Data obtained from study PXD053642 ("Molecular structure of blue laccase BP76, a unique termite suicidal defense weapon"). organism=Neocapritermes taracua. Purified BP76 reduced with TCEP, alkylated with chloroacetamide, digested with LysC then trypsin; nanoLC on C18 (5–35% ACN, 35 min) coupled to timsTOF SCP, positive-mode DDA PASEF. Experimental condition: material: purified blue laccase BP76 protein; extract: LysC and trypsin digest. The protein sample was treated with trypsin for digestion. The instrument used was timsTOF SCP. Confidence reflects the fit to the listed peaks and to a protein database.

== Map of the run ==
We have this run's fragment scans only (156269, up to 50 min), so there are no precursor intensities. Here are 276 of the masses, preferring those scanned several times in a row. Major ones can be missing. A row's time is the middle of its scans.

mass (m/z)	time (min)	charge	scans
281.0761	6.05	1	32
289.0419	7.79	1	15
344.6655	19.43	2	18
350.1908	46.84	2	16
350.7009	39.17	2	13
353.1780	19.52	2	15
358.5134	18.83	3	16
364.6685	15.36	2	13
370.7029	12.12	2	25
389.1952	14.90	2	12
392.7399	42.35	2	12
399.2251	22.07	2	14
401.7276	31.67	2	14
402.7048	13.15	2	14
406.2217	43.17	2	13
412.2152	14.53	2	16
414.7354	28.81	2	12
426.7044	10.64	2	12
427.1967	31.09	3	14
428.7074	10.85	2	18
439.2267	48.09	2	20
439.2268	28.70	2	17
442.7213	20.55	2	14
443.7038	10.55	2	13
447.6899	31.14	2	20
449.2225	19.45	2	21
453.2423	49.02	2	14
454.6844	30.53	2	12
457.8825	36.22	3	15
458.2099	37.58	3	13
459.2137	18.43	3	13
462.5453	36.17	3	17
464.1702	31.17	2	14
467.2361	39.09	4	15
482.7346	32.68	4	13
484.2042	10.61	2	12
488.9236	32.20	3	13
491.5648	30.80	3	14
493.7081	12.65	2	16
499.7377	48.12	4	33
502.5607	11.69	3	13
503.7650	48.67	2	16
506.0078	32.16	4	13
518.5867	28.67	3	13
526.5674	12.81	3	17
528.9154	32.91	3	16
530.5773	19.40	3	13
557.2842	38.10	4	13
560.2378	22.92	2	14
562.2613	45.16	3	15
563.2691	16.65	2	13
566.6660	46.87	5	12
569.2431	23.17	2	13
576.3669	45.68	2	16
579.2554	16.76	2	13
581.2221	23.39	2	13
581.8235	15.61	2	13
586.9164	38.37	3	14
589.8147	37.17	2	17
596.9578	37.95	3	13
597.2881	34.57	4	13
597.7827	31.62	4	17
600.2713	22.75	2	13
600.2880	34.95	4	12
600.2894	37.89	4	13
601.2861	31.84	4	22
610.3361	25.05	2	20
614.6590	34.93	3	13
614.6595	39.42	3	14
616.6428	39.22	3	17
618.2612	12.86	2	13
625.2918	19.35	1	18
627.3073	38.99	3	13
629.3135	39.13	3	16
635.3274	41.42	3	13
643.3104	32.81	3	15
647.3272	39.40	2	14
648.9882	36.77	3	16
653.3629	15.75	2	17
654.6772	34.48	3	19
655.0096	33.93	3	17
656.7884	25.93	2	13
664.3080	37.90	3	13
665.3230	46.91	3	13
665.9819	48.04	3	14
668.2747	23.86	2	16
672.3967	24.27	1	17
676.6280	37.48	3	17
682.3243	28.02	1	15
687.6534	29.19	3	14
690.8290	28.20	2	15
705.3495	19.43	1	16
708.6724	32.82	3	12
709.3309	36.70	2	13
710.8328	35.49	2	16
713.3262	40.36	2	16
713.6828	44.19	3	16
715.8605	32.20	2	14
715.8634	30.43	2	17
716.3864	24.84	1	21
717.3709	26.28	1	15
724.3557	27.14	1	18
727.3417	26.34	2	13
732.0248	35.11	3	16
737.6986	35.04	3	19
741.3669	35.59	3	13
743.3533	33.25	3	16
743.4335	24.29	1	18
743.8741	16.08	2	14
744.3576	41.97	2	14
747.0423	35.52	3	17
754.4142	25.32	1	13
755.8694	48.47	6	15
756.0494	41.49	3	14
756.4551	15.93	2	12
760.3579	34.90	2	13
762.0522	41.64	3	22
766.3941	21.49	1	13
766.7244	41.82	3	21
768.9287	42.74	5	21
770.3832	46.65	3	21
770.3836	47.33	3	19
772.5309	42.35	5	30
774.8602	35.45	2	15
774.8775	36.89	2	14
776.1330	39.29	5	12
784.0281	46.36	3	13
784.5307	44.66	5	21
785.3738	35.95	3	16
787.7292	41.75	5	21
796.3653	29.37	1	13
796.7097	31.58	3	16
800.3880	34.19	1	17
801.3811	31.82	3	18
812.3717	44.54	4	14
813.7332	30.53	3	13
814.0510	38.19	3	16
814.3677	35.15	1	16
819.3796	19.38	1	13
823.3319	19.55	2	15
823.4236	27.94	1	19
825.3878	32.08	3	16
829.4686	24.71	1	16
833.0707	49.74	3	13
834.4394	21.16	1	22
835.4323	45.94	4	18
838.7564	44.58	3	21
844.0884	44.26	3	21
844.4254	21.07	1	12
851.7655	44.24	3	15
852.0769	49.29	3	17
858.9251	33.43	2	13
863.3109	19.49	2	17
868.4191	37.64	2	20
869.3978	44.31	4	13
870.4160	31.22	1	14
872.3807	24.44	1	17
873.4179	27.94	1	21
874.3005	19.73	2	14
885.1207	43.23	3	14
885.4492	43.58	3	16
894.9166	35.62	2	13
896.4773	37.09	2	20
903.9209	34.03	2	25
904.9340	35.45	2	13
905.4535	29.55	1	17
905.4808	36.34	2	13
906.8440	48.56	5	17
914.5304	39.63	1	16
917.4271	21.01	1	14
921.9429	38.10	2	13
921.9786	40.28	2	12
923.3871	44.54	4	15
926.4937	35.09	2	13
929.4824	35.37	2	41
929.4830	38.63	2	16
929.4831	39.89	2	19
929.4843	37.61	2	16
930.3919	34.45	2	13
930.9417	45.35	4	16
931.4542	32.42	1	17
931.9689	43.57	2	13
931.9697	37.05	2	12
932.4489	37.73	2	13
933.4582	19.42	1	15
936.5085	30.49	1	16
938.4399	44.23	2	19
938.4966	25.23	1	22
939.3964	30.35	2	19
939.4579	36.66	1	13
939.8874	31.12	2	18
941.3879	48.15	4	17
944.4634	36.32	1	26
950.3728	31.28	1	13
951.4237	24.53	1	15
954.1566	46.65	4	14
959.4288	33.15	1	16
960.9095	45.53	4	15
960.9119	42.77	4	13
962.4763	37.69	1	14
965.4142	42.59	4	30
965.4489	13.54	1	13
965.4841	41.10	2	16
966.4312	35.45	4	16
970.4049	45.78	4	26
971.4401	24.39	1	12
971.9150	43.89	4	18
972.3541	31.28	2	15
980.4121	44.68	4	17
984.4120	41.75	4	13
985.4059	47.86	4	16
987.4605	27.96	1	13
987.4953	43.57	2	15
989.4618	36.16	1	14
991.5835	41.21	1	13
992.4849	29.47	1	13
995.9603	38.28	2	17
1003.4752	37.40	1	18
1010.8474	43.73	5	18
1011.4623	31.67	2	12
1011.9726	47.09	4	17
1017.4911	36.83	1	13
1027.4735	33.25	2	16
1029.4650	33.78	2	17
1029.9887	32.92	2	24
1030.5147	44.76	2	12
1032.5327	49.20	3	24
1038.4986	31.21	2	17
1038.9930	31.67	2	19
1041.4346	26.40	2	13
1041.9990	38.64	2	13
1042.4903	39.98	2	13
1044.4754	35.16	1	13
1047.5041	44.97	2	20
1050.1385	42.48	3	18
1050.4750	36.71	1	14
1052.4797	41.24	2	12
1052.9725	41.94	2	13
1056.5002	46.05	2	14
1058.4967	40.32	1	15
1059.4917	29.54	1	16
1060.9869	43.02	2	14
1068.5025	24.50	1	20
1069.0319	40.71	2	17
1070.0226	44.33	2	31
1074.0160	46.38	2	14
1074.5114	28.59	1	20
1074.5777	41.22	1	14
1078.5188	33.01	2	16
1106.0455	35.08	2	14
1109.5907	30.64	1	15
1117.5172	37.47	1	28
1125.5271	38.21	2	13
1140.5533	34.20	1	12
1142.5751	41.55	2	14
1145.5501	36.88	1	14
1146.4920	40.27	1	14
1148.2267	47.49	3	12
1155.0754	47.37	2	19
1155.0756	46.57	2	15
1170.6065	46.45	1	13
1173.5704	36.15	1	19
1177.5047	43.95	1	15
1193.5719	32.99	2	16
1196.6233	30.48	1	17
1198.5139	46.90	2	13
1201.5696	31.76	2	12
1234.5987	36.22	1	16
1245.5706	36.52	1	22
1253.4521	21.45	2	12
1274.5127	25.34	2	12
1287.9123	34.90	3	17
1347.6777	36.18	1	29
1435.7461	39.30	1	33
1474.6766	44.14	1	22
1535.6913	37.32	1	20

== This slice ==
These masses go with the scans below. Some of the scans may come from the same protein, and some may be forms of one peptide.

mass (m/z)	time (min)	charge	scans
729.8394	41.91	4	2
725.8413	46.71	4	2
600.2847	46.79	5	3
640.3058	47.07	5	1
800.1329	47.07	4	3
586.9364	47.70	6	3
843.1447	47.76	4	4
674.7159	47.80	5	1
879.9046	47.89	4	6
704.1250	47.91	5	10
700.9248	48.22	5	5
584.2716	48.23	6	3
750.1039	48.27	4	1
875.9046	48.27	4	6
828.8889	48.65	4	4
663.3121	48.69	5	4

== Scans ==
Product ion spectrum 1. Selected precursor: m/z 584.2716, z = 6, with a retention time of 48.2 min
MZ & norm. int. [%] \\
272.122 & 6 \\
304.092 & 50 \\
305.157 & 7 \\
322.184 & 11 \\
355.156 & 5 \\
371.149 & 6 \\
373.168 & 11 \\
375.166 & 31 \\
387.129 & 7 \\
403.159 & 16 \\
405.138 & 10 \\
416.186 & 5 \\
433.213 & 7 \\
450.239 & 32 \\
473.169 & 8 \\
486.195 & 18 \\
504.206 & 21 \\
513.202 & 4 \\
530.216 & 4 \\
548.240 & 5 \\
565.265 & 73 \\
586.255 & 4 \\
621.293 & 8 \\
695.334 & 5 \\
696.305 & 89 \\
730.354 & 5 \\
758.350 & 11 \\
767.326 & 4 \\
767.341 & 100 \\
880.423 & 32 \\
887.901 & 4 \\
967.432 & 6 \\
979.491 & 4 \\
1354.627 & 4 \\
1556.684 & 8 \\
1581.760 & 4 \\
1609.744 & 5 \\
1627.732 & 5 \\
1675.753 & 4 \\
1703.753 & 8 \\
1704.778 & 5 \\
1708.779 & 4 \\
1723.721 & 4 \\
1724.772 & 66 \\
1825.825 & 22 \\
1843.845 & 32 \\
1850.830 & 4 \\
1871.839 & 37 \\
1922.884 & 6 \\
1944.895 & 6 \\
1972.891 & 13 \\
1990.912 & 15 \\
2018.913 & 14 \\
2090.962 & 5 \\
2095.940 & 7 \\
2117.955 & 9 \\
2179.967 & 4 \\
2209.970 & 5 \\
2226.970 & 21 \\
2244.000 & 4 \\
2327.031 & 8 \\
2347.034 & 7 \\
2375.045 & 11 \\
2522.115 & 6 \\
First choice: MGDVTPASDLHHPFHLHGYDFFVIAMDQFR (confidence 0.90)
Fragment ions: int(GDV) (272.122), b3 (304.092), y2-NH3 (305.157), y2 (322.184), int(PASD) (371.149), int(GDVT) (373.168), y6-H2O²⁺ (375.166), b4 (403.159), y3-NH3 (433.213), y3 (450.239), int(HGYD) (473.169), b5-H2O (486.195), b5 (504.206), y4-NH3 (548.240), y4 (565.265), int(PASDLH) (621.293), y5 (696.305), y6 (767.341), y7 (880.423), y8 (979.491), b20-H2O (2209.970), a21 (2347.034), b21 (2375.045), b22 (2522.115)

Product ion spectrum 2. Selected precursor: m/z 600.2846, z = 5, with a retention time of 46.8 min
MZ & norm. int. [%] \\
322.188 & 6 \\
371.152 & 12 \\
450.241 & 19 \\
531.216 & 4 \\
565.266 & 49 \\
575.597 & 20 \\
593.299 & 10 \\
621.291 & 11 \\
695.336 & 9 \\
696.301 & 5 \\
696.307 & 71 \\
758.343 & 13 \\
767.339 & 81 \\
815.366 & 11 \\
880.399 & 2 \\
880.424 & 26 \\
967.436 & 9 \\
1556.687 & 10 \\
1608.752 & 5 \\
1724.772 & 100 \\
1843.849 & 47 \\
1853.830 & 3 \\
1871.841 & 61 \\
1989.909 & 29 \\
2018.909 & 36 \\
Relative to scan 1, the neutral mass is about 503.20 Da lighter. The peaks in common include that scan's y2, y3, y4, y5, y6 and y7. Shifted by that mass: that scan's b21 to 1871.841 (b16 here), b22 to 2018.909 (b17 here).
First choice: PASDLHHPFHLHGYDFFVIAMDQFR (confidence 0.99)
Fragment ions: y2 (322.188), b4 (371.152), y3 (450.241), y4 (565.266), b15³⁺ (575.597), a6 (593.299), b6 (621.291), b12²⁺ (695.336), y5 (696.307), b7 (758.343), y6 (767.339), y7 (880.424), b15 (1724.772), a16 (1843.849), b16-H2O (1853.830), b16 (1871.841), b17 (2018.909)

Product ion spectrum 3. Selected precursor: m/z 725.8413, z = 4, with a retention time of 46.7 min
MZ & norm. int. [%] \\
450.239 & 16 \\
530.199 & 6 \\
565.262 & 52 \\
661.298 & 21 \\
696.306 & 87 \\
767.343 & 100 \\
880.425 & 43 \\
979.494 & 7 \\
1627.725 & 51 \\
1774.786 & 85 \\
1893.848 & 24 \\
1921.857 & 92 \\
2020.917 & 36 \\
Compared with scan 2, the neutral mass is about 97.05 Da lighter. The peaks in common include scan 2's y3, y4, y5, y6 and y7. Moved by the same mass: scan 2's b7 to 661.298 (b6 here), b15 to 1627.725 (b14 here), b16 to 1774.786 (b15 here), b17 to 1921.857 (b16 here).
First choice: ASDLHHPFHLHGYDFFVIAMDQFR (confidence 0.90)
Fragment ions: y3 (450.239), y4 (565.262), b6 (661.298), y5 (696.306), y6 (767.343), y7 (880.425), y8 (979.494), b14 (1627.725), b15 (1774.786), b16 (1921.857), b17 (2020.917)

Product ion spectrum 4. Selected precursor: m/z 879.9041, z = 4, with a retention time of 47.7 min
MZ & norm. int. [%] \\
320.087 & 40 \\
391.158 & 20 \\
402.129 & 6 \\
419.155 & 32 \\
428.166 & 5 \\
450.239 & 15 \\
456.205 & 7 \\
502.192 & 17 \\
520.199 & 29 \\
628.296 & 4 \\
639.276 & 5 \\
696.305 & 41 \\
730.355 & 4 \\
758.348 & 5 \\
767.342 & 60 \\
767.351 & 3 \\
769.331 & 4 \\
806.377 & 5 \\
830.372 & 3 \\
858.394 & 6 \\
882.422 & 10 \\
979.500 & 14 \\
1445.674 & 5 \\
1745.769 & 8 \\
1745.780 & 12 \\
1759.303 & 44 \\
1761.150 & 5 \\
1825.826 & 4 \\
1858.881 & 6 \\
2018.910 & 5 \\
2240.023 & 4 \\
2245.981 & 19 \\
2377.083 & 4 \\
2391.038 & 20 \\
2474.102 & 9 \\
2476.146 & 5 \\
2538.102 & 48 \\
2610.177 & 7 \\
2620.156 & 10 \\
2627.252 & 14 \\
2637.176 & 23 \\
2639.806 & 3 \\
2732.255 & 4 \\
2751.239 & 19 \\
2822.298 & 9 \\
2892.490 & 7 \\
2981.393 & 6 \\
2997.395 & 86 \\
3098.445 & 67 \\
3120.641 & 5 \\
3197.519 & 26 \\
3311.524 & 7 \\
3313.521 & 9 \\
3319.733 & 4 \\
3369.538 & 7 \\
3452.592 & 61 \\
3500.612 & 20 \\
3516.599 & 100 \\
Relative to scan 1, the neutral mass is about 16.00 Da heavier. Shared peaks include that scan's y3, y5, y6 and y8. Moved by the same mass: that scan's b3 to 320.087, b4 to 419.155, b5 to 520.199, b21 to 2391.038, b22 to 2538.102.
First choice: M(+15.99)GDVTPASDLHHPFHLHGYDFFVIAMDQFR (confidence 0.90)
Fragment ions: b3 (320.087), a4 (391.158), b4 (419.155), y3 (450.239), b5-CH4SO (456.205), b5-H2O (502.192), b5 (520.199), b12²⁺ (639.276), y5 (696.305), y6 (767.351), y8 (979.500), y14 (1745.780), y15 (1858.881), y18 (2240.023), y19 (2377.083), b21 (2391.038), b22-CH4SO (2474.102), b22 (2538.102), y21 (2627.252), b23 (2637.176), b24-H2O (2732.255), y25 (2997.395), y26 (3098.445), y27 (3197.519), y29 (3369.538), prec (3516.599)

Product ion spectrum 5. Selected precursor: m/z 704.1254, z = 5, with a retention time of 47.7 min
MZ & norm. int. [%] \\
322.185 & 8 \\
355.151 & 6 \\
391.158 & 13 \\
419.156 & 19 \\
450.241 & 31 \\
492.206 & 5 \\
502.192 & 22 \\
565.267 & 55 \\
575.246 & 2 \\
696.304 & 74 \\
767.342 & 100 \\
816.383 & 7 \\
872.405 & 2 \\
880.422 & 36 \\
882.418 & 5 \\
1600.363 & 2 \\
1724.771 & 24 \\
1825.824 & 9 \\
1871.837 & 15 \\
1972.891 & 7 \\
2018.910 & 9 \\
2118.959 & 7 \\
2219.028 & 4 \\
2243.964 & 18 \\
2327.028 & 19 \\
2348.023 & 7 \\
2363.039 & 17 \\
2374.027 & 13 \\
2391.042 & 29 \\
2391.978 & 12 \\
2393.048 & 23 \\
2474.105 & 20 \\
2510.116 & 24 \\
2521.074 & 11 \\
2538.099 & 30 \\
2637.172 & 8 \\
Same neutral mass as scan 4, in a different charge state and at about the same time. Shared peaks include scan 4's b4, b21, b22, b23, y3, y5 and y6.
First choice: M(+15.99)GDVTPASDLHHPFHLHGYDFFVIAMDQFR (confidence 0.90)
Fragment ions: y2 (322.185), a4 (391.158), b4 (419.156), y3 (450.241), b5-H2O (502.192), y4 (565.267), y5 (696.304), y6 (767.342), y7 (880.422), b20 (2243.964), b21-CH4SO (2327.028), a21 (2363.039), b21 (2391.042), b22-CH4SO (2474.105), a22 (2510.116), b22 (2538.099), b23 (2637.172)

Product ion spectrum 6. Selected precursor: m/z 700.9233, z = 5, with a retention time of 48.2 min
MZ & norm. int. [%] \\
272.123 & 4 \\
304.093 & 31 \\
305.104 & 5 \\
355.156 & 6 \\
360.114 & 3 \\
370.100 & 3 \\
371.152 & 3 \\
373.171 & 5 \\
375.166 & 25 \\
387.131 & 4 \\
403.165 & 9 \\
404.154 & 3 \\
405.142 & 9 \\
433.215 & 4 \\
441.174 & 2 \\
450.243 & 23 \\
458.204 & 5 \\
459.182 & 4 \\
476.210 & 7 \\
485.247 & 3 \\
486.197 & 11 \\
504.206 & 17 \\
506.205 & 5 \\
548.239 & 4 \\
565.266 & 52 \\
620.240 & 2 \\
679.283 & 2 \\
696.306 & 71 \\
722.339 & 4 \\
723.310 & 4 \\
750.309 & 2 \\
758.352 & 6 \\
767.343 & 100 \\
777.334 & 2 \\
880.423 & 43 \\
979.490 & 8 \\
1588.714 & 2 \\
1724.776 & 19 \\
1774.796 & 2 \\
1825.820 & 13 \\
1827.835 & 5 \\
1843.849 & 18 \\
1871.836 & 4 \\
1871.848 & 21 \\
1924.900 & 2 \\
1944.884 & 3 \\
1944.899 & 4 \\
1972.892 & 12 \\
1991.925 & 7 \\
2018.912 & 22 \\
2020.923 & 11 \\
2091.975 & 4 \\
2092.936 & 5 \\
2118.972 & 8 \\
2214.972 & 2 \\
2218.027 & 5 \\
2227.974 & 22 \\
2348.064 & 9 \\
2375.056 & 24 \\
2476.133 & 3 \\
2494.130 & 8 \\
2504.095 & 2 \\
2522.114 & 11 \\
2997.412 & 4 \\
The same neutral mass as scan 1, at another charge and at about the same time. Recurring here: scan 1's b21, b22, y3, y4, y5, y6, y7 and y8.
First choice: MGDVTPASDLHHPFHLHGYDFFVIAMDQFR (confidence 0.90)
Fragment ions: int(GDV) (272.123), b3 (304.093), int(PASD) (371.152), int(GDVT) (373.171), y6-H2O²⁺ (375.166), b4 (403.165), y3-NH3 (433.215), y3 (450.243), a5 (476.210), b5-H2O (486.197), b5 (504.206), y4-NH3 (548.239), y4 (565.266), y5-NH3 (679.283), y5 (696.306), y6-NH3 (750.309), y6 (767.343), y7 (880.423), y8 (979.490), b20 (2227.974), b21 (2375.056), a22 (2494.130), b22-H2O (2504.095), b22 (2522.114), y25 (2997.412)

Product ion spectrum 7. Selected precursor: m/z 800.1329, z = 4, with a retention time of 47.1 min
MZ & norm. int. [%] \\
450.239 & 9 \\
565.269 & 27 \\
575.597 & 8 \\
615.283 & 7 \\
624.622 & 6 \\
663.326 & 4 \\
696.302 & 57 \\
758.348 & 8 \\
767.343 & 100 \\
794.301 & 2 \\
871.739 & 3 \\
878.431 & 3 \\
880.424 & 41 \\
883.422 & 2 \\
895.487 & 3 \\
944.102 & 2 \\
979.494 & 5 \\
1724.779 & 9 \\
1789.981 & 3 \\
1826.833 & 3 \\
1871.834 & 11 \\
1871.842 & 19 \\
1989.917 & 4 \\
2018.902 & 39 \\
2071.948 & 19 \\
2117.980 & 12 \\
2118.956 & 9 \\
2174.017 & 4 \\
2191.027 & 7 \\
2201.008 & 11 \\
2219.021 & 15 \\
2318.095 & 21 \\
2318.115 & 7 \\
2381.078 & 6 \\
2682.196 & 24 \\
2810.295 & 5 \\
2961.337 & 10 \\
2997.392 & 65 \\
Against scan 2, this peptide measures about 200.12 Da heavier. The peaks in common include scan 2's y3, y4, y5, y6 and y7. Moved by the same mass: scan 2's b16 to 2071.948 (b18 here), b17 to 2219.021 (b19 here).
First choice: VTPASDLHHPFHLHGYDFFVIAMDQFR (confidence 0.90)
Fragment ions: y3 (450.239), y4 (565.269), y5 (696.302), y6 (767.343), b23³⁺ (878.431), y7 (880.424), y8 (979.494), b18 (2071.948), a19 (2191.027), b19-H2O (2201.008), b19 (2219.021), b20 (2318.115), y25 (2997.392)

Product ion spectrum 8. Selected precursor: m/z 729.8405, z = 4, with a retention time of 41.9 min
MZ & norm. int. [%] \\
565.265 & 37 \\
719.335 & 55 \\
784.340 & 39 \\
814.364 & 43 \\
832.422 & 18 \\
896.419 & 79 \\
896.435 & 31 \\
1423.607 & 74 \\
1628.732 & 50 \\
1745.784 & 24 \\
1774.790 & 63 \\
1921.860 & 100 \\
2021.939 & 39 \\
Compared with scan 3, the neutral mass is about 16.00 Da heavier. The peaks in common include that scan's b15, b16 and y4. Shifted by that mass: scan 3's y7 to 896.419.
First choice: ASDLHHPFHLHGYDFFVIAM(+15.99)DQFR (confidence 0.60)
Fragment ions: y4 (565.265), y6-CH4SO (719.335), b14²⁺ (814.364), y7-CH4SO (832.422), y7 (896.419), b15 (1774.790), b16 (1921.860)

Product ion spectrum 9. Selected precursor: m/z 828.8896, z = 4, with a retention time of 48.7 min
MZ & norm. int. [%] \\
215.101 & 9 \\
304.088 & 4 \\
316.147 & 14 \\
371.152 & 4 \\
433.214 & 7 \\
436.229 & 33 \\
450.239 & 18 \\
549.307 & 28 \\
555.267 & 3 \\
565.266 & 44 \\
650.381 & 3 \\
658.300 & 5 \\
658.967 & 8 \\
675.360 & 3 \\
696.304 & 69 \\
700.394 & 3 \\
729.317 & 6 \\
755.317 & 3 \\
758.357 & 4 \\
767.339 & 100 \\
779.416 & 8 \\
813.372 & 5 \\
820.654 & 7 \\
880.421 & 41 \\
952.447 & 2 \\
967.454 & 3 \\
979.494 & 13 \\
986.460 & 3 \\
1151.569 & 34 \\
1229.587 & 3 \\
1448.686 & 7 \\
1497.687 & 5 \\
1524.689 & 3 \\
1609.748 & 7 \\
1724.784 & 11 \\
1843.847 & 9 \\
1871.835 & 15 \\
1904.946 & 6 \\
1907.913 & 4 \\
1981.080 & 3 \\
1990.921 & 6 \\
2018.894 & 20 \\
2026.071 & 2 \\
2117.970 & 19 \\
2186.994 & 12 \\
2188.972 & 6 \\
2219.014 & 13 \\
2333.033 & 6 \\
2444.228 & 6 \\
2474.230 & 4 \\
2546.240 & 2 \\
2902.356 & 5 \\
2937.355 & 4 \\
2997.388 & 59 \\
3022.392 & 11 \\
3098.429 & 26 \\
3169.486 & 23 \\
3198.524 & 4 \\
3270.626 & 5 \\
Compared with scan 7, this peptide measures about 115.03 Da heavier. Recurring here: scan 7's y3, y4, y5, y6, y7, y8 and y25. Shifted by that mass: that scan's b18 to 2186.994 (b19 here).
First choice: DVTPASDLHHPFHLHGYDFFVIAMDQFR (confidence 0.90)
Fragment ions: b2 (215.101), b3 (316.147), int(PASD) (371.152), y3-NH3 (433.214), y3 (450.239), y9-NH3²⁺ (555.267), y4 (565.266), y5 (696.304), y6 (767.339), y7 (880.421), y24³⁺ (967.454), y8 (979.494), b19 (2186.994), y25 (2997.388), y26 (3098.429)

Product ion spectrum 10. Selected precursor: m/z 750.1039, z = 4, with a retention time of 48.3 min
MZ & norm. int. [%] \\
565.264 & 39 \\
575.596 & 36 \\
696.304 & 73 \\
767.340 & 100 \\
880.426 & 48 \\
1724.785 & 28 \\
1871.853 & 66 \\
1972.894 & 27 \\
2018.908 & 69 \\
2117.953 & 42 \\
Same neutral mass as scan 2, in a different charge state. The peaks in common include that scan's b15, b15³⁺, b16, b17, y4, y5, y6 and y7.
First choice: PASDLHHPFHLHGYDFFVIAMDQFR (confidence 0.90)
Fragment ions: y4 (565.264), b15³⁺ (575.596), y5 (696.304), y6 (767.340), y7 (880.426), b15 (1724.785), b16 (1871.853), b17 (2018.908), b18 (2117.953)

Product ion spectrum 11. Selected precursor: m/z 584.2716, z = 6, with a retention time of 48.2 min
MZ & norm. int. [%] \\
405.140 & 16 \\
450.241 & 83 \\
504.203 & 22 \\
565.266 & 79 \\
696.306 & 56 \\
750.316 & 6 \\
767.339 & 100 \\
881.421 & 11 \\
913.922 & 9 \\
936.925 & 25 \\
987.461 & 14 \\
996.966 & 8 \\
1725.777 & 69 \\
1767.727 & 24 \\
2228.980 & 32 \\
Same precursor as scan 1 and at about the same time. Shared peaks include scan 1's b5, y3, y4, y5 and y6.
First choice: MGDVTPASDLHHPFHLHGYDFFVIAMDQFR (confidence 0.60)
Fragment ions: y3 (450.241), b5 (504.203), y4 (565.266), y5 (696.306), y6-NH3 (750.316), y6 (767.339)

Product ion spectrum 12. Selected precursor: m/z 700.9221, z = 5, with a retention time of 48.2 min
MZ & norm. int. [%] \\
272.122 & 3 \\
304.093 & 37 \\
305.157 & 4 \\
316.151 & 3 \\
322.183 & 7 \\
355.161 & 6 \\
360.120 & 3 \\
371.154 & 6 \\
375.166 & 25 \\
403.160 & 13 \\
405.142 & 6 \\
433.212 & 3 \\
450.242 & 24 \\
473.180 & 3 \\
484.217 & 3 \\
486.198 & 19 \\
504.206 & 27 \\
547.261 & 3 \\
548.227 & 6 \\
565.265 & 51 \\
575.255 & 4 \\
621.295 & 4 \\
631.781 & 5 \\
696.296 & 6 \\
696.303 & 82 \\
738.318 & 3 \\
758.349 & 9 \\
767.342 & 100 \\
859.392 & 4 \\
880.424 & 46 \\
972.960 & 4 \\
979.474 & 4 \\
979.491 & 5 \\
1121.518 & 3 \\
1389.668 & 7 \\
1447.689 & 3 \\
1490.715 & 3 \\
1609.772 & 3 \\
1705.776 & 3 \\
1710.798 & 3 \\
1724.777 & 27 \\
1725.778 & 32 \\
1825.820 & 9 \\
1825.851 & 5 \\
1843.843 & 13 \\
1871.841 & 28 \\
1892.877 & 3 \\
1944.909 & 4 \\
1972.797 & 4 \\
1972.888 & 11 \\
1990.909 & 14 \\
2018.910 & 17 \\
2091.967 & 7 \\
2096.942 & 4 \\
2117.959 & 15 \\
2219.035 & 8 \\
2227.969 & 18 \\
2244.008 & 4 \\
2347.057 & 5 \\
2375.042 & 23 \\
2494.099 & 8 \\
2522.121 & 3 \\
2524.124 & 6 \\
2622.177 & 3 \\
Same precursor as scan 6 and at about the same time. Shared peaks include scan 6's b21, b22, y3, y4, y5, y6, y7 and y8.
First choice: MGDVTPASDLHHPFHLHGYDFFVIAMDQFR (confidence 0.90)
Fragment ions: int(GDV) (272.122), b3 (304.093), y2-NH3 (305.157), y2 (322.183), int(PASD) (371.154), y6-H2O²⁺ (375.166), b4 (403.160), y3-NH3 (433.212), y3 (450.242), b5-H2O (486.198), b5 (504.206), y4-H2O (547.261), y4 (565.265), int(PASDLH) (621.295), y5 (696.303), y6 (767.342), y7 (880.424), y8 (979.491), b17 (1892.877), b20 (2227.969), a21 (2347.057), b21 (2375.042), a22 (2494.099), b22 (2522.121)

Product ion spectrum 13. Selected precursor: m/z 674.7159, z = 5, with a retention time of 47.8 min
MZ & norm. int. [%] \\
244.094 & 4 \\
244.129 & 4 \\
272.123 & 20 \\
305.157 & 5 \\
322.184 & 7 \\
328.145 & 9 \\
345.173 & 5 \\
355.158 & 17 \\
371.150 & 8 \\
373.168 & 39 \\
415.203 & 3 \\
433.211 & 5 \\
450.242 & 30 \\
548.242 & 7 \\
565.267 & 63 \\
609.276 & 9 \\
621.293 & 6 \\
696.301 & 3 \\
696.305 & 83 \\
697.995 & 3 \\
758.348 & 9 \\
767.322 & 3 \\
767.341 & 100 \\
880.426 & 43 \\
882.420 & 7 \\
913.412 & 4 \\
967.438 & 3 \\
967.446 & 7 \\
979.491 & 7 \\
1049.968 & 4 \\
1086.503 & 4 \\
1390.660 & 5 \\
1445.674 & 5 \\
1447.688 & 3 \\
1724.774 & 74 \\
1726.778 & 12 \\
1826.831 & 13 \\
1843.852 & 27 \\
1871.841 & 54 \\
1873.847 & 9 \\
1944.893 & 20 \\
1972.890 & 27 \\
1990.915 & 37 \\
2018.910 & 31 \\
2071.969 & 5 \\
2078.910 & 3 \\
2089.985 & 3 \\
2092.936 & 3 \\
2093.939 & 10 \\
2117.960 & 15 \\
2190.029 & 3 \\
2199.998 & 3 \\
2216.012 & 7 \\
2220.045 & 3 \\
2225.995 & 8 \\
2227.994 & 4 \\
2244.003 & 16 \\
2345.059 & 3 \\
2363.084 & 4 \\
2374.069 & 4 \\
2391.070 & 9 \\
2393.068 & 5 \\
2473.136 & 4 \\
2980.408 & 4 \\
Against scan 9, this peptide measures about 57.01 Da heavier. Shared peaks include that scan's y3, y4, y5, y6, y7, y8 and y24³⁺. Moved by the same mass: that scan's b2 to 272.123 (b3 here), b3 to 373.168 (b4 here), b19 to 2244.003 (b20 here).
First choice: GDVTPASDLHHPFHLHGYDFFVIAMDQFR (confidence 0.90)
Fragment ions: a3 (244.129), b3 (272.123), y2-NH3 (305.157), y2 (322.184), a4 (345.173), b4-H2O (355.158), int(PASD) (371.150), b4 (373.168), y3-NH3 (433.211), y3 (450.242), y4-NH3 (548.242), y4 (565.267), int(PASDLH) (621.293), y5 (696.305), y6 (767.341), y7 (880.426), y24³⁺ (967.446), y8 (979.491), b19-H2O (2078.910), a20 (2216.012), b20-H2O (2225.995), b20 (2244.003), a21 (2363.084), b21 (2391.070)

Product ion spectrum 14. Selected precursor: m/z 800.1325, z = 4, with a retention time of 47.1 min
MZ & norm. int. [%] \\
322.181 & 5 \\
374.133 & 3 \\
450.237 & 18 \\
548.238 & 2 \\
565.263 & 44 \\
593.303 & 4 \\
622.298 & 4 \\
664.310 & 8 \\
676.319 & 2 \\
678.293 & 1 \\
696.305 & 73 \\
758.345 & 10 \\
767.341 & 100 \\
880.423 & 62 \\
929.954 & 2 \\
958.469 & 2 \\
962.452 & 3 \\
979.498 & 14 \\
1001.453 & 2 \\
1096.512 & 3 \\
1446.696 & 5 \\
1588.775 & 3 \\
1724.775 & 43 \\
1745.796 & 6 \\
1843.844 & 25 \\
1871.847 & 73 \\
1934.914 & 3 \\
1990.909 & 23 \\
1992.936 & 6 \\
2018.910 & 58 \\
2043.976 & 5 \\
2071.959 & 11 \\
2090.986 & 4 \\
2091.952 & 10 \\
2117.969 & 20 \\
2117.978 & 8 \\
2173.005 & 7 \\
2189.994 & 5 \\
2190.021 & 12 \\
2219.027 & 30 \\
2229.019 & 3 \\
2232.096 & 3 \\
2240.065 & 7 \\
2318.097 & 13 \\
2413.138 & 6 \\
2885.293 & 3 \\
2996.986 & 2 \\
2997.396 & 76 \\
The same precursor as scan 7 and at about the same time. Shared peaks include that scan's b20, y3, y4, y5, y6, y7, y8 and y25.
First choice: VTPASDLHHPFHLHGYDFFVIAMDQFR (confidence 0.90)
Fragment ions: y2 (322.181), y3 (450.237), y4-NH3 (548.238), y4 (565.263), y5-H2O (678.293), y5 (696.305), y6 (767.341), y7 (880.423), y15²⁺ (929.954), b9 (958.469), y8-NH3 (962.452), y8 (979.498), y14 (1745.796), a18 (2043.976), b18 (2071.959), b19 (2219.027), y18 (2240.065), b20 (2318.097), b21-H2O (2413.138), y25 (2997.396)

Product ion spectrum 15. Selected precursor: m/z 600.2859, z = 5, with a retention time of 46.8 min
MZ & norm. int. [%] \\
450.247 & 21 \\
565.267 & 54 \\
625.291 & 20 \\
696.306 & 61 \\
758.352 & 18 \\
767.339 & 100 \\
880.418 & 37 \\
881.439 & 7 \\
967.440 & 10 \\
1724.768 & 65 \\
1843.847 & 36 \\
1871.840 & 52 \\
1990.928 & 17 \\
Same precursor as scan 2 and at about the same time. Shared peaks include that scan's b7, b15, b16, y3, y4, y5, y6 and y7.
First choice: PASDLHHPFHLHGYDFFVIAMDQFR (confidence 0.90)
Fragment ions: y3 (450.247), y4 (565.267), y5 (696.306), b7 (758.352), y6 (767.339), y7 (880.418), y24³⁺ (967.440), b15 (1724.768), a16 (1843.847), b16 (1871.840)

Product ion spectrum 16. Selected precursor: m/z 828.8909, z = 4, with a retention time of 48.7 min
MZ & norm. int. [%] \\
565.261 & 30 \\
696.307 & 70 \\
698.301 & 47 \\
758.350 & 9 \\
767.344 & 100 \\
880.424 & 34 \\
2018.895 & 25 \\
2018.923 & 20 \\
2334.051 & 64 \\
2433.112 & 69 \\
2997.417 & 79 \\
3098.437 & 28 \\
The same precursor as scan 9 and at about the same time. The peaks in common include that scan's y4, y5, y6, y7, y25 and y26.
First choice: DVTPASDLHHPFHLHGYDFFVIAMDQFR (confidence 0.60)
Fragment ions: y4 (565.261), y5 (696.307), y6 (767.344), y7 (880.424), b20 (2334.051), b21 (2433.112), y25 (2997.417), y26 (3098.437)

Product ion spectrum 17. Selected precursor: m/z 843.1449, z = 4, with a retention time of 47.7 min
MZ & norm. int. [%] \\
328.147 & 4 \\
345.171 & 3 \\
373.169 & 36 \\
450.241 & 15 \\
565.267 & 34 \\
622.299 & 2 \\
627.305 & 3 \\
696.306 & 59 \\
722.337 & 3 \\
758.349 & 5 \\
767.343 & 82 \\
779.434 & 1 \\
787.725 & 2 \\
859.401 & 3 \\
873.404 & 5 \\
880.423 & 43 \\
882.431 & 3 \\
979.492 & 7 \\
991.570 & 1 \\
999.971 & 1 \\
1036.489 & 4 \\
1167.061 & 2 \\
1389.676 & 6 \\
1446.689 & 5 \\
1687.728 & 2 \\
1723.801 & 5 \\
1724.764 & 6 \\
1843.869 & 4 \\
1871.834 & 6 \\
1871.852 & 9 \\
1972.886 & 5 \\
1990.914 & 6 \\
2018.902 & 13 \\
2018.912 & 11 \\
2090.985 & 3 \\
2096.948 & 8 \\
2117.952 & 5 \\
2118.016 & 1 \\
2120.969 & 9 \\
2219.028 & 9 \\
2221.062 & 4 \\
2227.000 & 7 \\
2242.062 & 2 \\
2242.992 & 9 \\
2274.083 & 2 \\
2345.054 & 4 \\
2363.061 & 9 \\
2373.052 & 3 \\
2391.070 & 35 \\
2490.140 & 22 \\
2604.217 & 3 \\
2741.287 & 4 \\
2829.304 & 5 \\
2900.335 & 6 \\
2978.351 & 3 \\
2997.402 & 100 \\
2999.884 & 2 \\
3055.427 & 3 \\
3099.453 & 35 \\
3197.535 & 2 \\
The same neutral mass as scan 13, in a different charge state and at about the same time. Recurring here: scan 13's b4, b21, y3, y4, y5, y6, y7 and y8.
First choice: GDVTPASDLHHPFHLHGYDFFVIAMDQFR (confidence 0.90)
Fragment ions: a4 (345.171), b4 (373.169), y3 (450.241), y4 (565.267), y5 (696.306), y6 (767.343), y14²⁺ (873.404), y7 (880.423), y8 (979.492), b19 (2096.948), a21 (2363.061), b21-H2O (2373.052), b21 (2391.070), b22 (2490.140), y23 (2829.304), y24 (2900.335), y25 (2997.402), y27 (3197.535)

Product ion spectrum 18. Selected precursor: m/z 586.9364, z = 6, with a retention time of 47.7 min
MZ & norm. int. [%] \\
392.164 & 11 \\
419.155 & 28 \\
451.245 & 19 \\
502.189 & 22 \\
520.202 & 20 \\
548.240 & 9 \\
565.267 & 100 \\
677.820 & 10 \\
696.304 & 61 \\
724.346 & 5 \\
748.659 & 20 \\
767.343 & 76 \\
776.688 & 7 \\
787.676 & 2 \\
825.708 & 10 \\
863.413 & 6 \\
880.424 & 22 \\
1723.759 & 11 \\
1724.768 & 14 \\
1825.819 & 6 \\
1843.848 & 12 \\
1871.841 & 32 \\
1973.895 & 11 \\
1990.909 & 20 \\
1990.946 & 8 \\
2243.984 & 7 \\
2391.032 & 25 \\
The same neutral mass as scan 4, in a different charge state and at about the same time. The peaks in common include scan 4's b4, b5, b21, y5 and y6.
First choice: M(+15.99)GDVTPASDLHHPFHLHGYDFFVIAMDQFR (confidence 0.90)
Fragment ions: b4 (419.155), b5-H2O (502.189), b5 (520.202), y4-NH3 (548.240), y4 (565.267), y5 (696.304), b20³⁺ (748.659), y6 (767.343), y7 (880.424), b20 (2243.984), b21 (2391.032)

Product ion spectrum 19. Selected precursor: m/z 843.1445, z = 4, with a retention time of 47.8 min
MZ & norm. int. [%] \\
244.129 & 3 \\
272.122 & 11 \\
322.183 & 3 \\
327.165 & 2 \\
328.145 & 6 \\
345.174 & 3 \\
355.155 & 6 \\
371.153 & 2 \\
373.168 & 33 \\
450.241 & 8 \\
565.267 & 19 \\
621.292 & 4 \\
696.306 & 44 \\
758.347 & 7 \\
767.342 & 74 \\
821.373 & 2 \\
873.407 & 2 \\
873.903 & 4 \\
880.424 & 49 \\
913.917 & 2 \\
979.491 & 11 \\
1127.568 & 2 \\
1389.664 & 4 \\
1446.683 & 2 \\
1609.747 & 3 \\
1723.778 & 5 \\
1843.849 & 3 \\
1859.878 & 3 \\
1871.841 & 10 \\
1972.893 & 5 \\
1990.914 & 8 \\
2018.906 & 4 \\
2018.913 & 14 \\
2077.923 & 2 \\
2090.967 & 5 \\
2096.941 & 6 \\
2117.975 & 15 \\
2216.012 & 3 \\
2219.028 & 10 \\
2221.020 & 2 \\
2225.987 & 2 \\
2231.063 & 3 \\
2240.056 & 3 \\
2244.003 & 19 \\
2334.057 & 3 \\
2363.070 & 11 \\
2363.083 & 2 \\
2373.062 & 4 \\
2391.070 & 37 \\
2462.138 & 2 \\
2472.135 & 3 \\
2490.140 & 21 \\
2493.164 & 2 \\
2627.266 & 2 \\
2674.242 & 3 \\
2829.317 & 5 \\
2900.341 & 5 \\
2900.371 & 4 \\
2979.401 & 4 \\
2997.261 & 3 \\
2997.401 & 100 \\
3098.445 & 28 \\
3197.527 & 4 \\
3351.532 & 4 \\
Same precursor as scan 17 and at about the same time. Shared peaks include scan 17's y6, y7, y8, y14²⁺, y23, y24, y25 and y27.
First choice: GDVTPASDLHHPFHLHGYDFFVIAMDQFR (confidence 0.99)
Fragment ions: a3 (244.129), b3 (272.122), y2 (322.183), a4 (345.174), b4-H2O (355.155), int(PASD) (371.153), b4 (373.168), y3 (450.241), y4 (565.267), int(PASDLH) (621.292), y5 (696.306), y6 (767.342), y14²⁺ (873.407), y7 (880.424), y8 (979.491), b19 (2096.941), a20 (2216.012), b20-H2O (2225.987), y18 (2240.056), b20 (2244.003), a21 (2363.083), b21-H2O (2373.062), b21 (2391.070), a22 (2462.138), b22-H2O (2472.135), b22 (2490.140), y21 (2627.266), b24 (2674.242), y23 (2829.317), y24 (2900.341), y25-H2O (2979.401), y25 (2997.401), y26 (3098.445), y27 (3197.527)

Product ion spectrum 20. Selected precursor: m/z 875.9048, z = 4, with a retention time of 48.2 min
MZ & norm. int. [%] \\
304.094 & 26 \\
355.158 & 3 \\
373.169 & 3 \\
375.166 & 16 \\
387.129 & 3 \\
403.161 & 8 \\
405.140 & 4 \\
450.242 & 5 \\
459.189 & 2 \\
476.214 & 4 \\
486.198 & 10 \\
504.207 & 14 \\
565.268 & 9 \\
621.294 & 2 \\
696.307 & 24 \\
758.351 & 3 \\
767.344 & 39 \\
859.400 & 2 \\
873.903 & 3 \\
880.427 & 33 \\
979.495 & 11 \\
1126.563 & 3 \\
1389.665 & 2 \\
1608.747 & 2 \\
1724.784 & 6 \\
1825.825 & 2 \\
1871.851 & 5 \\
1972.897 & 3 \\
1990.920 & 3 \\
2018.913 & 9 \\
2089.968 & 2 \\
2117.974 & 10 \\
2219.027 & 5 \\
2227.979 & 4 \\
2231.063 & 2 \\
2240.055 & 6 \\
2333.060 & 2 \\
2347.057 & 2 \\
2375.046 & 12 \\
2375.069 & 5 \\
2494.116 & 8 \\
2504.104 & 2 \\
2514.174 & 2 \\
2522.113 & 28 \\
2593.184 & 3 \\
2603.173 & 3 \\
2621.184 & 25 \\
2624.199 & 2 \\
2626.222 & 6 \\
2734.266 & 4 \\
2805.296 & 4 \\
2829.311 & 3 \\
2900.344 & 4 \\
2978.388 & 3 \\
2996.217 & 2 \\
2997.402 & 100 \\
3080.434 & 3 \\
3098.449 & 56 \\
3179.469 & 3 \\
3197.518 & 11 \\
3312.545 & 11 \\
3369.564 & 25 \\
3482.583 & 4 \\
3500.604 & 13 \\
Same neutral mass as scan 1, at another charge and at about the same time. Recurring here: that scan's b21, b22, y3, y4, y5, y6, y7 and y8.
First choice: MGDVTPASDLHHPFHLHGYDFFVIAMDQFR (confidence 0.99)
Fragment ions: b3 (304.094), int(GDVT) (373.169), a4 (375.166), b4 (403.161), y3 (450.242), a5 (476.214), b5-H2O (486.198), b5 (504.207), y4 (565.268), int(PASDLH) (621.294), y5 (696.307), y6 (767.344), y7 (880.427), y8 (979.495), y9 (1126.563), y13 (1608.747), b20 (2227.979), y18 (2240.055), a21 (2347.057), b21 (2375.046), a22 (2494.116), b22-H2O (2504.104), y20 (2514.174), b22 (2522.113), a23 (2593.184), b23-H2O (2603.173), b23 (2621.184), b24 (2734.266), b25 (2805.296), y23 (2829.311), y24 (2900.344), y25 (2997.402), y26-H2O (3080.434), y26 (3098.449), y27 (3197.518), y28 (3312.545), y29 (3369.564), prec (3500.604)

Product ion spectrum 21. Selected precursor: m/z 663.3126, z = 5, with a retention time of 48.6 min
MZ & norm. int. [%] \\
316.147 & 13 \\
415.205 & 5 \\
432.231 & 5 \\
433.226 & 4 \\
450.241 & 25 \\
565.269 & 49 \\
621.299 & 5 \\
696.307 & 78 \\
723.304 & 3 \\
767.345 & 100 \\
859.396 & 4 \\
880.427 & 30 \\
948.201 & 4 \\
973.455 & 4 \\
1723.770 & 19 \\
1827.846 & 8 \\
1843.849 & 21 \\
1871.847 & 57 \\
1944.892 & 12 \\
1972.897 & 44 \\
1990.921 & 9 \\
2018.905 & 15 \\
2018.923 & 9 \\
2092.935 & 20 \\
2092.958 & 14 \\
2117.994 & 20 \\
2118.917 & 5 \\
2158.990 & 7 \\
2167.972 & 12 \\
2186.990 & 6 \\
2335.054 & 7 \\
The same neutral mass as scan 9, at another charge and at about the same time. Recurring here: that scan's b3, b19, y3, y4, y5, y6 and y7.
First choice: DVTPASDLHHPFHLHGYDFFVIAMDQFR (confidence 0.90)
Fragment ions: b3 (316.147), y3-H2O (432.231), y3 (450.241), y4 (565.269), y5 (696.307), y6 (767.345), y7 (880.427), a19 (2158.990), b19 (2186.990)

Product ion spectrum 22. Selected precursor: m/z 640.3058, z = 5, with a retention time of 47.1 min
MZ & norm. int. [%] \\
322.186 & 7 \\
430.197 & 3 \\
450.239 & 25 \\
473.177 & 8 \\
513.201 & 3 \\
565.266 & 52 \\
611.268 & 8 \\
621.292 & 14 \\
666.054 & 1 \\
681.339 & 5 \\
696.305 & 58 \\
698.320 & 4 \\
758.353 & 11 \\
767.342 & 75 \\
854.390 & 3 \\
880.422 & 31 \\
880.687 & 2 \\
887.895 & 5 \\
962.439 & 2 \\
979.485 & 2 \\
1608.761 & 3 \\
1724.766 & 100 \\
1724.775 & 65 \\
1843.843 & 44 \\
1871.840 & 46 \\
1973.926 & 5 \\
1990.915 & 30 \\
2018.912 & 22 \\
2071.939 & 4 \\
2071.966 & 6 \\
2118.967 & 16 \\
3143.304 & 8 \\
Same neutral mass as scan 14, at another charge and at about the same time. Shared peaks include that scan's b18, y2, y3, y4, y5, y6, y7 and y8.
First choice: VTPASDLHHPFHLHGYDFFVIAMDQFR (confidence 0.90)
Fragment ions: y2 (322.186), y3 (450.239), y4 (565.266), int(PASDLH) (621.292), y5 (696.305), y6 (767.342), y7 (880.422), y8 (979.485), y13 (1608.761), b18 (2071.966)

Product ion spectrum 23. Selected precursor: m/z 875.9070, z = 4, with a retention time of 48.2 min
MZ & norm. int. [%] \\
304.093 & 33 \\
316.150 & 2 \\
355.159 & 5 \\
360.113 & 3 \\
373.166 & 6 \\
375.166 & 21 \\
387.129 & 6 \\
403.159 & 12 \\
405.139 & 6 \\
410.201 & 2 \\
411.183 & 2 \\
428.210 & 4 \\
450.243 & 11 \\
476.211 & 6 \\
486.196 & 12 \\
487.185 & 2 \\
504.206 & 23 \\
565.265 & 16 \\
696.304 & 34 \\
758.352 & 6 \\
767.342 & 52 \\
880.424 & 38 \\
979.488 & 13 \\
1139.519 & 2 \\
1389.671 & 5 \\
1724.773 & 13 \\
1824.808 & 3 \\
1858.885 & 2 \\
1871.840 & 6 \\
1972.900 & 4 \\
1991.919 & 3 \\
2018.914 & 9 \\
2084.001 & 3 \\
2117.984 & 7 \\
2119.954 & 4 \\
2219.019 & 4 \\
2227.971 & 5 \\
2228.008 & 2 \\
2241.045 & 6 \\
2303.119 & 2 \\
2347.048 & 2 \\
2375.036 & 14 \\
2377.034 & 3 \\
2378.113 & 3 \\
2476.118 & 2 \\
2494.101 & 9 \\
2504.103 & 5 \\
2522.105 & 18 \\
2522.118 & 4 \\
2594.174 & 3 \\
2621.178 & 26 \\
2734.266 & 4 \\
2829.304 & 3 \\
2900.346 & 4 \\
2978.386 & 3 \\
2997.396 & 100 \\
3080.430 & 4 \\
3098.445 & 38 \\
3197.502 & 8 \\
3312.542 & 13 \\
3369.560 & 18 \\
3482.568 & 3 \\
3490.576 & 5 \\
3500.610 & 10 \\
Same precursor as scan 20 and at about the same time. The peaks in common include that scan's y8, y23, y24, y25, y26, y27, y28 and y29.
First choice: MGDVTPASDLHHPFHLHGYDFFVIAMDQFR (confidence 0.99)
Fragment ions: b3 (304.093), int(GDVT) (373.166), y6-H2O²⁺ (375.166), b4 (403.159), y3 (450.243), a5 (476.211), b5-H2O (486.196), b5 (504.206), y4 (565.265), y5 (696.304), y6 (767.342), y7 (880.424), y8 (979.488), y15 (1858.885), b20 (2227.971), a21 (2347.048), b21 (2375.036), a22 (2494.101), b22-H2O (2504.103), b22 (2522.118), b23 (2621.178), b24 (2734.266), y23 (2829.304), y24 (2900.346), y25 (2997.396), y26-H2O (3080.430), y26 (3098.445), y27 (3197.502), y28 (3312.542), y29 (3369.560), prec (3500.610)

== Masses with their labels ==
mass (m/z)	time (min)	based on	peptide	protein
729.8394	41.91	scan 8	ASDLHHPFHLHGYDFFVIAM(+15.99)DQFR (uncertain)	Laccase BP76 (A0A0S3AND7), if the peptide is right
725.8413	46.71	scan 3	ASDLHHPFHLHGYDFFVIAMDQFR	Laccase BP76 (A0A0S3AND7)
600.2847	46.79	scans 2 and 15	PASDLHHPFHLHGYDFFVIAMDQFR	Laccase BP76 (A0A0S3AND7)
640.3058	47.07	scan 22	VTPASDLHHPFHLHGYDFFVIAMDQFR	Laccase BP76 (A0A0S3AND7)
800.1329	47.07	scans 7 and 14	VTPASDLHHPFHLHGYDFFVIAMDQFR	Laccase BP76 (A0A0S3AND7)
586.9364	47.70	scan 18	M(+15.99)GDVTPASDLHHPFHLHGYDFFVIAMDQFR	Laccase BP76 (A0A0S3AND7)
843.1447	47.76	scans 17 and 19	GDVTPASDLHHPFHLHGYDFFVIAMDQFR	Laccase BP76 (A0A0S3AND7)
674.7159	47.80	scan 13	GDVTPASDLHHPFHLHGYDFFVIAMDQFR	Laccase BP76 (A0A0S3AND7)
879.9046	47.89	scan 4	M(+15.99)GDVTPASDLHHPFHLHGYDFFVIAMDQFR	Laccase BP76 (A0A0S3AND7)
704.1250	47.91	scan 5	M(+15.99)GDVTPASDLHHPFHLHGYDFFVIAMDQFR	Laccase BP76 (A0A0S3AND7)
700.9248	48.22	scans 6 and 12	MGDVTPASDLHHPFHLHGYDFFVIAMDQFR	Laccase BP76 (A0A0S3AND7)
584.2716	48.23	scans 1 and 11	MGDVTPASDLHHPFHLHGYDFFVIAMDQFR	Laccase BP76 (A0A0S3AND7)
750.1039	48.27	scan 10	PASDLHHPFHLHGYDFFVIAMDQFR	Laccase BP76 (A0A0S3AND7)
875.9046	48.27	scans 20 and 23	MGDVTPASDLHHPFHLHGYDFFVIAMDQFR	Laccase BP76 (A0A0S3AND7)
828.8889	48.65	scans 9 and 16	DVTPASDLHHPFHLHGYDFFVIAMDQFR	Laccase BP76 (A0A0S3AND7)
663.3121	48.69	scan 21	DVTPASDLHHPFHLHGYDFFVIAMDQFR	Laccase BP76 (A0A0S3AND7)

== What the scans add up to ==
- Scans 1, 2, 3, 4, 5, 6, 7, 9, 10, 12, 13, 14, 15, 17, 18, 19, 20, 21, 22 and 23: 6 peptides of Laccase BP76 (A0A0S3AND7, Neocapritermes taracua). These scans cover residues 532-561 of its 657 residues. Scans 8, 11 and 16 may belong here too.